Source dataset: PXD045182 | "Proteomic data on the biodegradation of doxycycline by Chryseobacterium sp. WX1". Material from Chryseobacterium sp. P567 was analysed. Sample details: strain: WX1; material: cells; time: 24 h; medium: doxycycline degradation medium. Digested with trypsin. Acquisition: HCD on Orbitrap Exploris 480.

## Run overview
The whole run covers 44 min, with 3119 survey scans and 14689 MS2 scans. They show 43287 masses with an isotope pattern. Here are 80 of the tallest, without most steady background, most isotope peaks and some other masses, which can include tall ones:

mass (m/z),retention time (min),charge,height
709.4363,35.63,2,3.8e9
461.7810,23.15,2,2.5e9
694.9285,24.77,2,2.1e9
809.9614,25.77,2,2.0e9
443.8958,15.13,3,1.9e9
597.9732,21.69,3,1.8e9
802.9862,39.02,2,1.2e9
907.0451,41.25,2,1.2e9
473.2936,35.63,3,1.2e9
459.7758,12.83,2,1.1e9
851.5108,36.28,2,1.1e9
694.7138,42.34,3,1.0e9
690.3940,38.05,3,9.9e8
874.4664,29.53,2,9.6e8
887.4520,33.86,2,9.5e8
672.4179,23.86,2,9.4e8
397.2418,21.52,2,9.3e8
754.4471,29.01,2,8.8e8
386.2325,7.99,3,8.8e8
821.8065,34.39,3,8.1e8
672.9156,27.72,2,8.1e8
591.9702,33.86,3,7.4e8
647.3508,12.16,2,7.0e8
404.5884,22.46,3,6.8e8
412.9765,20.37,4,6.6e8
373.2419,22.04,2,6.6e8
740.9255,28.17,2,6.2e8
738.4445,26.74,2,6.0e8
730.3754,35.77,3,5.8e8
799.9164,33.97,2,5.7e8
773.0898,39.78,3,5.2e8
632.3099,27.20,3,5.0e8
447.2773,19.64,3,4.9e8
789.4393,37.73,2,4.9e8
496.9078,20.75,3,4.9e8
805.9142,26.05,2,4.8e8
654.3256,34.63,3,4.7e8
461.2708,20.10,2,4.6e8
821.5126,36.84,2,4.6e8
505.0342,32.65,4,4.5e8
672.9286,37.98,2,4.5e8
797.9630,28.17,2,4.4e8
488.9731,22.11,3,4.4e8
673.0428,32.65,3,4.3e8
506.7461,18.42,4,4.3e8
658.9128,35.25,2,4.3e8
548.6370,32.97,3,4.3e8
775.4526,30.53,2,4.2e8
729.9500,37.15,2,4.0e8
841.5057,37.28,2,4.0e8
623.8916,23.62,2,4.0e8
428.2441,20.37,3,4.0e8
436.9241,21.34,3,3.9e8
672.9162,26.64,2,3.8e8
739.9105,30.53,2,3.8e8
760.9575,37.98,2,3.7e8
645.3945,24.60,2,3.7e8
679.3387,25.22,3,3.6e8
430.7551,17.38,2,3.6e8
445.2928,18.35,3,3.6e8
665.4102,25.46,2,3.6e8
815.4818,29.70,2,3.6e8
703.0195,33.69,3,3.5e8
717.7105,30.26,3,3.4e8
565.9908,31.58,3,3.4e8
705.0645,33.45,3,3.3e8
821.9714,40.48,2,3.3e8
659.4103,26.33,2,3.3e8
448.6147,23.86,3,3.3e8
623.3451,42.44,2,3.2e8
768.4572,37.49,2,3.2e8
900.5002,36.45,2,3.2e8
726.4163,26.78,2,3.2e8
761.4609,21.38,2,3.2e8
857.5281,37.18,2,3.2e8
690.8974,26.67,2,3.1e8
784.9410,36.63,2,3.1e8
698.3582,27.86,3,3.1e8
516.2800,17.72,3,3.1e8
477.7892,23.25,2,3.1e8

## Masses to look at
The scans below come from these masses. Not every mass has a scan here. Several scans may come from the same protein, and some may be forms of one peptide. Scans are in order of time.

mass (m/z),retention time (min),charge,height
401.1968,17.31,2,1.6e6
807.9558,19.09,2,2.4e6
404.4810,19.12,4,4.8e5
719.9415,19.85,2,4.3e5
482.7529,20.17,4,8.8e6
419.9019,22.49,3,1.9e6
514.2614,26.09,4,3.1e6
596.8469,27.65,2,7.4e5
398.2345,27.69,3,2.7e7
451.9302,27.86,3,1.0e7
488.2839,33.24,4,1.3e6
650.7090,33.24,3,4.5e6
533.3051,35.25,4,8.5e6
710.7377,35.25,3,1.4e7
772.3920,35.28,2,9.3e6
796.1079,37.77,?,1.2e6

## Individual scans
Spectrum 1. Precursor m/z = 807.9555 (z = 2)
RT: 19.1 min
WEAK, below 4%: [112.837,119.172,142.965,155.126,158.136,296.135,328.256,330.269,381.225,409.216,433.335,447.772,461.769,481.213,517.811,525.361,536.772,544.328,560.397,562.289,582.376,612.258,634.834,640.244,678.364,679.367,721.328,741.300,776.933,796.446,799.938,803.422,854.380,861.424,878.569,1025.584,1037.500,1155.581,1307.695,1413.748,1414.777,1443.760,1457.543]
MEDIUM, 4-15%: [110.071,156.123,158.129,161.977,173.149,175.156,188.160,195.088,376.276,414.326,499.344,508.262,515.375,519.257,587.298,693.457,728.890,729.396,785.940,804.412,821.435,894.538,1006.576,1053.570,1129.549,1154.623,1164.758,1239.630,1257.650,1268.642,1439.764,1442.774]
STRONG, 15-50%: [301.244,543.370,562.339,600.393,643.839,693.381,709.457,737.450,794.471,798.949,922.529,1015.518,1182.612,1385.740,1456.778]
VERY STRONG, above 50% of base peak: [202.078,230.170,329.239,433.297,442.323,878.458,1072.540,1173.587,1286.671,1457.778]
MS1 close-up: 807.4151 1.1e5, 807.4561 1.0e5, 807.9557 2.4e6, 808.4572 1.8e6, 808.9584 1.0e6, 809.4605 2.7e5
Sequence: [+229.1629]-VITGHGQMEGK[+229.1629] (firm)
From: Transcription-repair-coupling factor (mfd, A0A411DR78, Chryseobacterium indologenes)
Peak assignments:
whole tag: 230.170
b1: 329.239
y6: 878.458
y9: 1173.587
b2: 442.323
y2: 433.297
y10: 1286.671
y8: 1072.540
precursor-H2O^2+: 798.949
a1: 301.244
b5: 737.450
y4: 693.381
b4: 600.393
b3: 543.370
y3: 562.339
y7: 1015.518
y10^2+: 643.839
b9: 1182.612
a5: 709.457
b7: 922.529
b6: 794.471
y1: 376.276
y5: 821.435
b8: 1053.570
a2: 414.326
y7^2+: 508.262
H immonium: 110.071
y9^2+: 587.298
a9: 1154.623
b10: 1239.630
y5-NH3: 804.412
a7: 894.538
a3: 515.375
int. GH: 195.088
b4-H2O: 582.376
y9-H2O: 1155.581
b3-H2O: 525.361
y8^2+: 536.772
y5-H2O: 803.422
b7^2+: 461.769
y10-H2O^2+: 634.834
y3-H2O: 544.328
int. TGH: 296.135
int. ITGH: 409.216

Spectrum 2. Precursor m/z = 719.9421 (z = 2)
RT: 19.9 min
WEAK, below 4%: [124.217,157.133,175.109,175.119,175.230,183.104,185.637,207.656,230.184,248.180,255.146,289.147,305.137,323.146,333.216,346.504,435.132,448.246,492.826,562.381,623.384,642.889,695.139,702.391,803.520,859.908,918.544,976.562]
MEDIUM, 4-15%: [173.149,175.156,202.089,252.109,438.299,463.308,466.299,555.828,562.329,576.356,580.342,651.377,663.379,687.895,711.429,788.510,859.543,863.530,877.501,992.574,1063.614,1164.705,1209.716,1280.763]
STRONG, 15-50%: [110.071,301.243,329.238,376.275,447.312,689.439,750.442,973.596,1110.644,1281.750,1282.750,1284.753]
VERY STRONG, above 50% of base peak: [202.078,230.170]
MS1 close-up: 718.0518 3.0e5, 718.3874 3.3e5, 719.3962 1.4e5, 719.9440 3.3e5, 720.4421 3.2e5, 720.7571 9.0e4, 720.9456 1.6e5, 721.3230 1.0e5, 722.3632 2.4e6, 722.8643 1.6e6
Sequence: [+229.1629]-VHNAVIEAK[+229.1629] (firm)
From: Phosphoribosylglycinamide formyltransferase (purN, A0A411DLZ7, Chryseobacterium indologenes)
Peak assignments:
whole tag: 230.170
b1: 329.238
y8: 1110.644
y1: 376.275
y2: 447.312
y4: 689.439
a1: 301.243
b5: 750.442
y7: 973.596
H immonium: 110.071
b4: 651.377
y6: 859.543
y5: 788.510
y3: 576.356
b6: 863.530
precursor-NH3^2+: 711.429
b2: 466.299
b3: 580.342
b8: 1063.614
b7: 992.574
a2: 438.299
y8^2+: 555.828
int. HN: 252.109
b3-H2O: 562.329
int. HNA: 323.146
a4: 623.384

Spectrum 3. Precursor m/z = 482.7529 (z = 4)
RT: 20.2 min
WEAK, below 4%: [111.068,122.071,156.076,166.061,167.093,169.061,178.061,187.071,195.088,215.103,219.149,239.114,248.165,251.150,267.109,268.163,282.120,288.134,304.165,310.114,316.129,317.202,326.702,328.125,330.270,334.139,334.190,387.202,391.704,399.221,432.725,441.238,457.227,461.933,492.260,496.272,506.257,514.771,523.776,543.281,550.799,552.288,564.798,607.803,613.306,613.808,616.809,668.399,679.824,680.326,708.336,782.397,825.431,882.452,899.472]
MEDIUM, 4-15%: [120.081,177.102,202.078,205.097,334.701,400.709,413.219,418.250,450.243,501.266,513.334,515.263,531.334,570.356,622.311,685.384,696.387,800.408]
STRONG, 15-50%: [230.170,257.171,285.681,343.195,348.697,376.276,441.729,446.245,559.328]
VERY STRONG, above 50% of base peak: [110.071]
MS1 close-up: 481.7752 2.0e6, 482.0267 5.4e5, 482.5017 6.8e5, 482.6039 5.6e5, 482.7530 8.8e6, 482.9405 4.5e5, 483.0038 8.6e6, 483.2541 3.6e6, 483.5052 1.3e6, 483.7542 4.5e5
Sequence: [+229.1629]-SELHEGFVDN[+0.9840]GHK[+229.1629] (firm)
From: Transcription-repair-coupling factor (mfd, A0A411DR78, Chryseobacterium indologenes)
Peak assignments:
H immonium: 110.071
b3: 559.328
y1: 376.276
b2: 446.245
y2^2+: 257.171
b6^2+: 441.729
b4^2+: 348.697
y4^2+: 343.195
y3^2+: 285.681
whole tag: 230.170
F immonium: 120.081
y3: 570.356
y5: 800.408
b5^2+: 413.219
y2: 513.334
y4: 685.384
a3: 531.334
b7^2+: 515.263
b9^2+: 622.311
y5^2+: 400.709
a2: 418.250
int. GF-CO: 177.102
b4: 696.387
y6^2+: 450.243
int. GF: 205.097
int. EGF: 334.139
y8^2+: 552.288
y9-H2O^2+: 607.803
int. GH: 195.088
int. EG: 187.071
y5-H2O: 782.397
b1: 317.202
int. GH-CO: 167.093
y6-H2O^2+: 441.238
y5-H2O^2+: 391.704
y8-H2O^2+: 543.281
y9^2+: 616.809
b8^2+: 564.798
y6: 899.472
int. HE: 267.109
y7-H2O^2+: 514.771
b10^2+ iso1: 680.326
b6: 882.452
int. LH: 251.150
b10^2+: 679.824
y7^2+: 523.776
b5: 825.431
int. HE-CO: 239.114
y10^3+: 457.227
b6-H2O^2+: 432.725
b9-H2O^2+ iso1: 613.808
int. VD: 215.103
int. N[+0.9840]GH: 310.114
b11^2+: 708.336
b9-H2O^2+: 613.306
b7-H2O^2+: 506.257
int. EG-H2O: 169.061
int. GFV: 304.165
int. EGF-H2O: 316.129

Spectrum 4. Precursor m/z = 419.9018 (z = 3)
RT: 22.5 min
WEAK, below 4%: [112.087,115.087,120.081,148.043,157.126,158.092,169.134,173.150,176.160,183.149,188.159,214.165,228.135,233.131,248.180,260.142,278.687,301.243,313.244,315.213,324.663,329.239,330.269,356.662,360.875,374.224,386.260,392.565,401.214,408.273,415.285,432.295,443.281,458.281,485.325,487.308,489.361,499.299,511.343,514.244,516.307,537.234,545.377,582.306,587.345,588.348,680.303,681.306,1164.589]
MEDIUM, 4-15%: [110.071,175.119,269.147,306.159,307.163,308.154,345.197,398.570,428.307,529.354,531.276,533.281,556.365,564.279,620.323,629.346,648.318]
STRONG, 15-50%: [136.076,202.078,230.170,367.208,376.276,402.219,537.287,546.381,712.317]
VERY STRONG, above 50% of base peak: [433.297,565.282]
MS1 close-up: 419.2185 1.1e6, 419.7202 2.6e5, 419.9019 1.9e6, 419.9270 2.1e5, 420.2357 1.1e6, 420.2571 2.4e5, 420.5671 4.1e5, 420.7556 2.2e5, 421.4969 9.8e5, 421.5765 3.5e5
Sequence: [+229.1629]-DGYM[+15.9949]IGK[+229.1629] (good)
From: 3-phosphoglycerate dehydrogenase (EU348_09225, A0A411DM41, Chryseobacterium indologenes)
Peak assignments:
b3: 565.282
y2: 433.297
y3: 546.381
a3: 537.287
b2: 402.219
whole tag: 230.170
y1: 376.276
Y immonium: 136.076
b4: 712.317
precursor-CH4SO^3+: 398.570
b4-CH4SO: 648.318
precursor^2+: 629.346
y3-NH3: 529.354
b1: 345.197
a2: 374.224
y2-H2O: 415.285

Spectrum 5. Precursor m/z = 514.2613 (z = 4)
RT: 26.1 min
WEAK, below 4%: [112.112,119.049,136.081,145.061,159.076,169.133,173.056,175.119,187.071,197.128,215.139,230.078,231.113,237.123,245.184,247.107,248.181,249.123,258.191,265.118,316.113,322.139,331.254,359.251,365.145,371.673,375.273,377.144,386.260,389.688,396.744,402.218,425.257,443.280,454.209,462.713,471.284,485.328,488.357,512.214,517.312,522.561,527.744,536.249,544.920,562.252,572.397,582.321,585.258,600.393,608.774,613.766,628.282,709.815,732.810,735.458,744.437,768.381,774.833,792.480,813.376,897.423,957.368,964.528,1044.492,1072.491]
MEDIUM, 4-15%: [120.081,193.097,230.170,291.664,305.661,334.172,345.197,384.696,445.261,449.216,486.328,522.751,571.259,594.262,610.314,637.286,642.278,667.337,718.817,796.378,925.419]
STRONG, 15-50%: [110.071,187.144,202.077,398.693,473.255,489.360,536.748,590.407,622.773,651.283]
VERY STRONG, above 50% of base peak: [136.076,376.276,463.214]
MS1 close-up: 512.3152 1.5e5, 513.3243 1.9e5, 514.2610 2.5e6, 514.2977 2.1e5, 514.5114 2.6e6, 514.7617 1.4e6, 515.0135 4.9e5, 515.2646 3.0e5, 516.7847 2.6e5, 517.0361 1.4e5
Sequence: [+229.1629]-N[+0.9840]GAHGEEFN[+0.9840]GGYTIK[+229.1629] (firm)
From: M1 family peptidase (EU348_19920, A0A411DSL7, Chryseobacterium indologenes)
Peak assignments:
y1: 376.276
Y immonium: 136.076
b7^2+: 463.214
y2: 489.360
b11^2+: 651.283
b8^2+: 536.748
b6^2+: 398.693
y3: 590.407
int. TI-CO: 187.144
b10^2+: 622.773
H immonium: 110.071
b3: 473.255
b4: 610.314
b5^2+: 334.172
whole tag: 230.170
b1: 345.197
b9^2+: 594.262
b4^2+: 305.661
F immonium: 120.081
b6: 796.378
b7: 925.419
b11-H2O^2+: 642.278
a3: 445.261
b5: 667.337
b7-H2O^2+: 454.209
a4: 582.321
int. GE: 187.071
b8-H2O^2+: 527.744
int. GEE: 316.113
b8: 1072.491
y2^2+: 245.184
b9-H2O^2+: 585.258
int. TI: 215.139
int. N[+0.9840]G-CO: 145.061
int. N[+0.9840]GG: 230.078
b10-H2O^2+: 613.766
y4-H2O: 735.458
y1-NH3: 359.251
y3-H2O: 572.397
b2: 402.218
y6-H2O^2+: 425.257
int. YT: 265.118
int. N[+0.9840]G: 173.056
a7: 897.423
a6: 768.381
int. FN[+0.9840]GG: 377.144
int. GE-CO: 159.076
a8: 1044.492
int. TI-H2O: 197.128
y5-H2O: 792.480
int. GYT: 322.139
b6-H2O^2+: 389.688
y7-H2O: 964.528
int. YT-CO: 237.123
y5-H2O^2+: 396.744
b12^2+: 732.810
b13-NH3^2+: 774.833
int. YT-H2O: 247.107

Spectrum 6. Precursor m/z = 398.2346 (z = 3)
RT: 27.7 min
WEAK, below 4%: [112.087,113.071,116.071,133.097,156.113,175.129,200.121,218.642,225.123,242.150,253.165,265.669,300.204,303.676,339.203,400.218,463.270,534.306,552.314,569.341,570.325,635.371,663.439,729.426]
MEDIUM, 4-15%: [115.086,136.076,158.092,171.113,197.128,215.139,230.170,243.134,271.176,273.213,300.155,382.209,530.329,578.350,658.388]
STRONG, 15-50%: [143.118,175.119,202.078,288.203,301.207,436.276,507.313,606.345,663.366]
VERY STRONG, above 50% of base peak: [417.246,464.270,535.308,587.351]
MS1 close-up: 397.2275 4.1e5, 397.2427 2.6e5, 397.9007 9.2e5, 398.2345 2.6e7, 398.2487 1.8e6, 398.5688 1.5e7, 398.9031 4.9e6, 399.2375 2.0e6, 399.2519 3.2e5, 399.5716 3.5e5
Sequence: [+229.1629]-AYAAGIELR (firm)
From: 3-phosphoglycerate dehydrogenase (EU348_09225, A0A411DM41, Chryseobacterium indologenes)
Peak assignments:
b3: 535.308
b2: 464.270
y3: 417.246
y5: 587.351
y2: 288.203
b5: 663.366
b1: 301.207
y1: 175.119
int. GI-CO: 143.118
b4: 606.345
a3: 507.313
a2: 436.276
y6: 658.388
y1-NH3: 158.092
y4: 530.329
y2-NH3: 271.176
a1: 273.213
int. GI: 171.113
whole tag: 230.170
Y immonium: 136.076
int. IE-CO: 215.139
int. GIE: 300.155
int. IE: 243.134
a4: 578.350
y3-NH3: 400.218
y3-H2O^2+: 200.121
y4^2+: 265.669
R-NH3 immonium: 112.087
int. IE-H2O: 225.123
y5-NH3: 570.325
a5: 635.371
y7: 729.426
y5-H2O: 569.341
int. AGI: 242.150

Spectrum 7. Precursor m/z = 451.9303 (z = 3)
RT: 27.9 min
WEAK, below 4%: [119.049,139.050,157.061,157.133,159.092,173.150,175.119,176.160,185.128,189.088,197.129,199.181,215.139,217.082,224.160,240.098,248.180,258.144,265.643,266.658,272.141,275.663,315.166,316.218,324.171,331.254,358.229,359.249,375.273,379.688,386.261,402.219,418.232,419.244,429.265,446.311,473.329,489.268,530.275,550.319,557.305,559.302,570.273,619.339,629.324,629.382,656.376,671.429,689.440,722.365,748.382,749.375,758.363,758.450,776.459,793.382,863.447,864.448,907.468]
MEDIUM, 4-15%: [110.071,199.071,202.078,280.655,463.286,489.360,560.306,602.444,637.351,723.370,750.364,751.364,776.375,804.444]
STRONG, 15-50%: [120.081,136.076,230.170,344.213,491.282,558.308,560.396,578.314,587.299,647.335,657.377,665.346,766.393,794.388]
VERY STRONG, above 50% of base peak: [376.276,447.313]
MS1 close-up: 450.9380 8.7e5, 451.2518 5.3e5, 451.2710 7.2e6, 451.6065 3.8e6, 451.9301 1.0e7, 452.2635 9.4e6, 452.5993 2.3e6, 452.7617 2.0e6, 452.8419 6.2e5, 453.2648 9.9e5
Sequence: [+229.1629]-NFSSELAK[+229.1629] (good)
From: Phosphoribosylglycinamide formyltransferase (purN, A0A411DLZ7, Chryseobacterium indologenes)
Peak assignments:
y2: 447.313
y1: 376.276
b5: 794.388
F immonium: 120.081
y3: 560.396
b4-H2O: 647.335
b1: 344.213
b4: 665.346
b3: 578.314
b2: 491.282
a5: 766.393
whole tag: 230.170
b3-H2O: 560.306
a2: 463.286
b5-H2O: 776.375
int. SE-H2O: 199.071
a4: 637.351
a3: 550.319
int. SE: 217.082
y4: 689.440
int. LA-CO: 157.133
y4-H2O: 671.429
y2^2+: 224.160
int. LA: 185.128
b6: 907.468
int. SE-CO: 189.088
a1: 316.218
y1-NH3: 359.249

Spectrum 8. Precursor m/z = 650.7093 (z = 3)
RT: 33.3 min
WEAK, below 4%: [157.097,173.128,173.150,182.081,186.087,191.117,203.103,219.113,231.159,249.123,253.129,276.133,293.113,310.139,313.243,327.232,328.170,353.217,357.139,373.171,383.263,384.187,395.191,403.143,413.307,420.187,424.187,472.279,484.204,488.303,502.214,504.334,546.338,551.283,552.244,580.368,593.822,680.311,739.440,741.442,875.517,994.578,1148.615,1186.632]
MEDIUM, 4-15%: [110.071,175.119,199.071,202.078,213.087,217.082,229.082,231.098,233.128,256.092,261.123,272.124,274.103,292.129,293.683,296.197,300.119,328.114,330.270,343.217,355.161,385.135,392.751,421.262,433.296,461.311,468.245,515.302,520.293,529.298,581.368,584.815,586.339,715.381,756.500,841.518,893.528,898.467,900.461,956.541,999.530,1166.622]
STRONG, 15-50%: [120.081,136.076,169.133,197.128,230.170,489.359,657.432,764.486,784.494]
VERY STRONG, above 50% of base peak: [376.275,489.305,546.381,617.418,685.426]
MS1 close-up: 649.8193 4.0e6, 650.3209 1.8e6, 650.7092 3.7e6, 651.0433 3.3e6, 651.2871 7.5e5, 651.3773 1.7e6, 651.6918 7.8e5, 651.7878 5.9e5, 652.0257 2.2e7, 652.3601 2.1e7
Sequence: K[+229.1629]MPVVGDTEFAGLK[+229.1629] (good); alternatively [+229.1629]-KMPVVGDTEFAGLK[+229.1629] (speculative)
The peaks do not settle the modification site.
From: 3-phosphoglycerate dehydrogenase (EU348_09225, A0A411DM41, Chryseobacterium indologenes)
Peak assignments under the best match:
y3: 546.381
b2: 489.305
b4: 685.426
y1: 376.275
y4: 617.418
whole tag: 230.170
y5: 764.486
F immonium: 120.081
b5: 784.494
y2: 489.359
int. PV-CO: 169.133
a4: 657.432
int. PV: 197.128
b3^2+: 293.683
int. TE: 231.098
int. GDT-H2O: 256.092
y6: 893.528
b6: 841.518
b5^2+: 392.751
b7: 956.541
int. GDT: 274.103
b8^2+: 529.298
int. PVVGD: 468.245
b4^2+: 343.217
int. PVV: 296.197
b9-H2O^2+: 584.815
a1: 330.270
int. DT: 217.082
b6^2+: 421.262
int. VGD: 272.124
y9: 1166.622
b8-H2O^2+: 520.293
a2: 461.311
int. TE-H2O: 213.087
a5: 756.500
int. DT-H2O: 199.071
b9: 1186.632
y7: 994.578
int. FA-CO: 191.117
b9^2+: 593.822
int. FA: 219.113
int. TE-CO: 203.103
int. VGDT: 373.171
b2-NH3: 472.279
int. FAG: 276.133
int. GDTE: 403.143
int. MPV: 328.170
int. VG: 157.097
int. PVVG: 353.217
y9-H2O: 1148.615
y6-H2O: 875.517

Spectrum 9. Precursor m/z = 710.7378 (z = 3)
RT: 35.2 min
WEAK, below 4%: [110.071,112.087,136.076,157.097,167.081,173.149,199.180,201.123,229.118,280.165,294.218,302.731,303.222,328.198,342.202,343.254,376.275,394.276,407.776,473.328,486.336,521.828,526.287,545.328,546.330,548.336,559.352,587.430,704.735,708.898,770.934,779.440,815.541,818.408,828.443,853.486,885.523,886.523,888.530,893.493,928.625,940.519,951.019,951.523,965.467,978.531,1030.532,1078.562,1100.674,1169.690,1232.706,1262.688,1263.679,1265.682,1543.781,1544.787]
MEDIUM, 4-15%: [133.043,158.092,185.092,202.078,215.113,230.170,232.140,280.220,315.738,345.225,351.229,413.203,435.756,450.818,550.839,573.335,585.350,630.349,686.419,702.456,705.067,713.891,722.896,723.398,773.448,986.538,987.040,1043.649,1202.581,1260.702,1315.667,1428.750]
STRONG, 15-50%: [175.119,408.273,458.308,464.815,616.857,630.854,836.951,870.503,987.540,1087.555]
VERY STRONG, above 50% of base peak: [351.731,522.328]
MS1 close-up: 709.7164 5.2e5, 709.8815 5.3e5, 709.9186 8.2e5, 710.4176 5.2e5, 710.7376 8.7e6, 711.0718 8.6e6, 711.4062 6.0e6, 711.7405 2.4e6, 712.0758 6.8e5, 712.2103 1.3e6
Sequence: [+229.1629]-K[+229.1629]DIIDGC[+57.0215]PSIDIIGR (firm)
From: 3-phosphoglycerate dehydrogenase (EU348_09225, A0A411DM41, Chryseobacterium indologenes)
Peak assignments:
b2^2+: 351.731
b5^2+: 522.328
y8: 870.503
y4: 458.308
y10: 1087.555
b7^2+: 630.854
b11^2+: 836.951
b3^2+: 408.273
b4^2+: 464.815
y1: 175.119
y11: 1202.581
whole tag: 230.170
int. PSID: 413.203
y7: 773.448
b6^2+: 550.839
y5: 573.335
y13: 1428.750
b9^2+ iso1: 723.398
b9^2+: 722.896
precursor-NH3^3+: 705.067
b2: 702.456
y6: 686.419
b5: 1043.649
b9-H2O^2+: 713.891
y12: 1315.667
y2: 232.140
y8^2+: 435.756
C(cam) immonium: 133.043
y3: 345.225
b7: 1260.702
y1-NH3: 158.092
int. PS: 185.092
y2-NH3: 215.113
b3: 815.541
y3-NH3: 328.198
b1^2+: 294.218
precursor-H2O^3+: 704.735
a7: 1232.706
b4: 928.625
int. PS-CO: 157.097
y9: 1030.532
b6: 1100.674
int. SI: 201.123
int. PSIDI: 526.287
b12^2+: 893.493
b11-NH3^2+: 828.443
R-NH3 immonium: 112.087
int. DI: 229.118
y14 iso1: 1544.787
int. DII: 342.202
y14: 1543.781
int. PS-H2O: 167.081
b10^2+: 779.440
b1: 587.430

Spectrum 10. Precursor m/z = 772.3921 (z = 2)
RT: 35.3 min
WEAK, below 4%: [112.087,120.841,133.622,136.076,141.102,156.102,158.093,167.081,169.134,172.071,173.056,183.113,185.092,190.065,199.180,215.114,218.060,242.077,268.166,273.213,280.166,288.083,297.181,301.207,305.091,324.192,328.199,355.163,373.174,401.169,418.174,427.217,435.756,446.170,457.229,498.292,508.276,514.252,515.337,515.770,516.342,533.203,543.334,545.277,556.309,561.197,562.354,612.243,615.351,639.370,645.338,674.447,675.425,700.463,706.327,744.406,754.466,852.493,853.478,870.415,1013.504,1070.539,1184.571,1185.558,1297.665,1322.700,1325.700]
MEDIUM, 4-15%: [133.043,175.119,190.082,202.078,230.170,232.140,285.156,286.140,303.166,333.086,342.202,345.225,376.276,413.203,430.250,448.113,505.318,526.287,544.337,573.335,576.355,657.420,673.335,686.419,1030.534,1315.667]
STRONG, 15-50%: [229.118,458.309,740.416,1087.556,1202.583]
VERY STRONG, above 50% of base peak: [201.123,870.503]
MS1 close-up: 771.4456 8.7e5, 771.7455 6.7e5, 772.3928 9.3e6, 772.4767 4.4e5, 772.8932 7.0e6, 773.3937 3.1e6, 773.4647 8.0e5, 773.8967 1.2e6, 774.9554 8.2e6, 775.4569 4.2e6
Compared with scan 9, the neutral mass is about 586.42 Da lighter. Recurring here: that scan's y5, y6, y8, y8^2+, y9, y10, y11 and y12. Moved by the same mass: that scan's b3 to 229.118 (b2 here), b4 to 342.202 (b3 here), b5 to 457.229 (b4 here), b6 to 514.252 (b5 here).
Sequence: DIIDGC[+57.0215]PSIDIIGR (firm)
From: 3-phosphoglycerate dehydrogenase (EU348_09225, A0A411DM41, Chryseobacterium indologenes)
Peak assignments:
y8: 870.503
a2: 201.123
b2: 229.118
y11: 1202.583
y10: 1087.556
y4: 458.309
int. PSID: 413.203
y2: 232.140
y5: 573.335
y9: 1030.534
y12: 1315.667
C(cam) immonium: 133.043
y3: 345.225
y1: 175.119
int. DGC[+57.0215]: 333.086
b3: 342.202
int. IDG: 286.140
int. PSIDI: 526.287
y6: 686.419
y8-H2O: 852.493
y8^2+: 435.756
y11-H2O: 1184.571
b4: 457.229
y8-NH3: 853.478
int. IDGC[+57.0215]: 446.170
int. PS: 185.092
y2-NH3: 215.114
y11-NH3: 1185.558
int. GC[+57.0215]: 218.060
y1-NH3: 158.093
int. PSIDII: 639.370
int. GC[+57.0215]-CO: 190.065
y3-NH3: 328.199
int. DG: 173.056
b5: 514.252
y9^2+: 515.770
y5-NH3: 556.309
y12-H2O: 1297.665
R-NH3 immonium: 112.087
y10-NH3: 1070.539
int. PS-H2O: 167.081
b3-H2O: 324.192
y9-NH3: 1013.504

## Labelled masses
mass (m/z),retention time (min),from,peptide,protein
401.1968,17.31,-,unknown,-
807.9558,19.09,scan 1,[+229.1629]-VITGHGQMEGK[+229.1629],mfd
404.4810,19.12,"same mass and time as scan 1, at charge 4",[+229.1629]-VITGHGQMEGK[+229.1629],mfd
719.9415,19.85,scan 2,[+229.1629]-VHNAVIEAK[+229.1629],purN
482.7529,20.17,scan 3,[+229.1629]-SELHEGFVDN[+0.9840]GHK[+229.1629],mfd
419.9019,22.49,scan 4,[+229.1629]-DGYM[+15.9949]IGK[+229.1629],3-phosphoglycerate dehydrogenase (A0A411DM41)
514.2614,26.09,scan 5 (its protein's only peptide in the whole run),[+229.1629]-N[+0.9840]GAHGEEFN[+0.9840]GGYTIK[+229.1629],M1 family peptidase (A0A411DSL7) (rests on one peptide)
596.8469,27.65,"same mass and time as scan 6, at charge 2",[+229.1629]-AYAAGIELR,3-phosphoglycerate dehydrogenase (A0A411DM41)
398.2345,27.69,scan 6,[+229.1629]-AYAAGIELR,3-phosphoglycerate dehydrogenase (A0A411DM41)
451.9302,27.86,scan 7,[+229.1629]-NFSSELAK[+229.1629],purN
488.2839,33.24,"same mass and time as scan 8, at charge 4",K[+229.1629]MPVVGDTEFAGLK[+229.1629] (site uncertain),3-phosphoglycerate dehydrogenase (A0A411DM41)
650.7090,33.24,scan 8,K[+229.1629]MPVVGDTEFAGLK[+229.1629] (site uncertain),3-phosphoglycerate dehydrogenase (A0A411DM41)
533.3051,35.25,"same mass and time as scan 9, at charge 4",[+229.1629]-K[+229.1629]DIIDGC[+57.0215]PSIDIIGR,3-phosphoglycerate dehydrogenase (A0A411DM41)
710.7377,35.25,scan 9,[+229.1629]-K[+229.1629]DIIDGC[+57.0215]PSIDIIGR,3-phosphoglycerate dehydrogenase (A0A411DM41)
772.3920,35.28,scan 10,DIIDGC[+57.0215]PSIDIIGR,3-phosphoglycerate dehydrogenase (A0A411DM41)
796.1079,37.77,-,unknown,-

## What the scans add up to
- Scans 1 and 3: 2 peptides of Transcription-repair-coupling factor (mfd, A0A411DR78, Chryseobacterium indologenes). These scans cover residues 387-399 and 796-806 of its 1122 residues.
- Scans 2 and 7: 2 peptides of Phosphoribosylglycinamide formyltransferase (purN, A0A411DLZ7, Chryseobacterium indologenes). These scans cover residues 62-69 and 120-128 of its 188 residues.
- Scans 4, 6, 8, 9 and 10: 5 peptides of 3-phosphoglycerate dehydrogenase (EU348_09225, A0A411DM41, Chryseobacterium indologenes). These scans cover residues 56-70, 122-135, 137-145 and 222-228 of its 319 residues.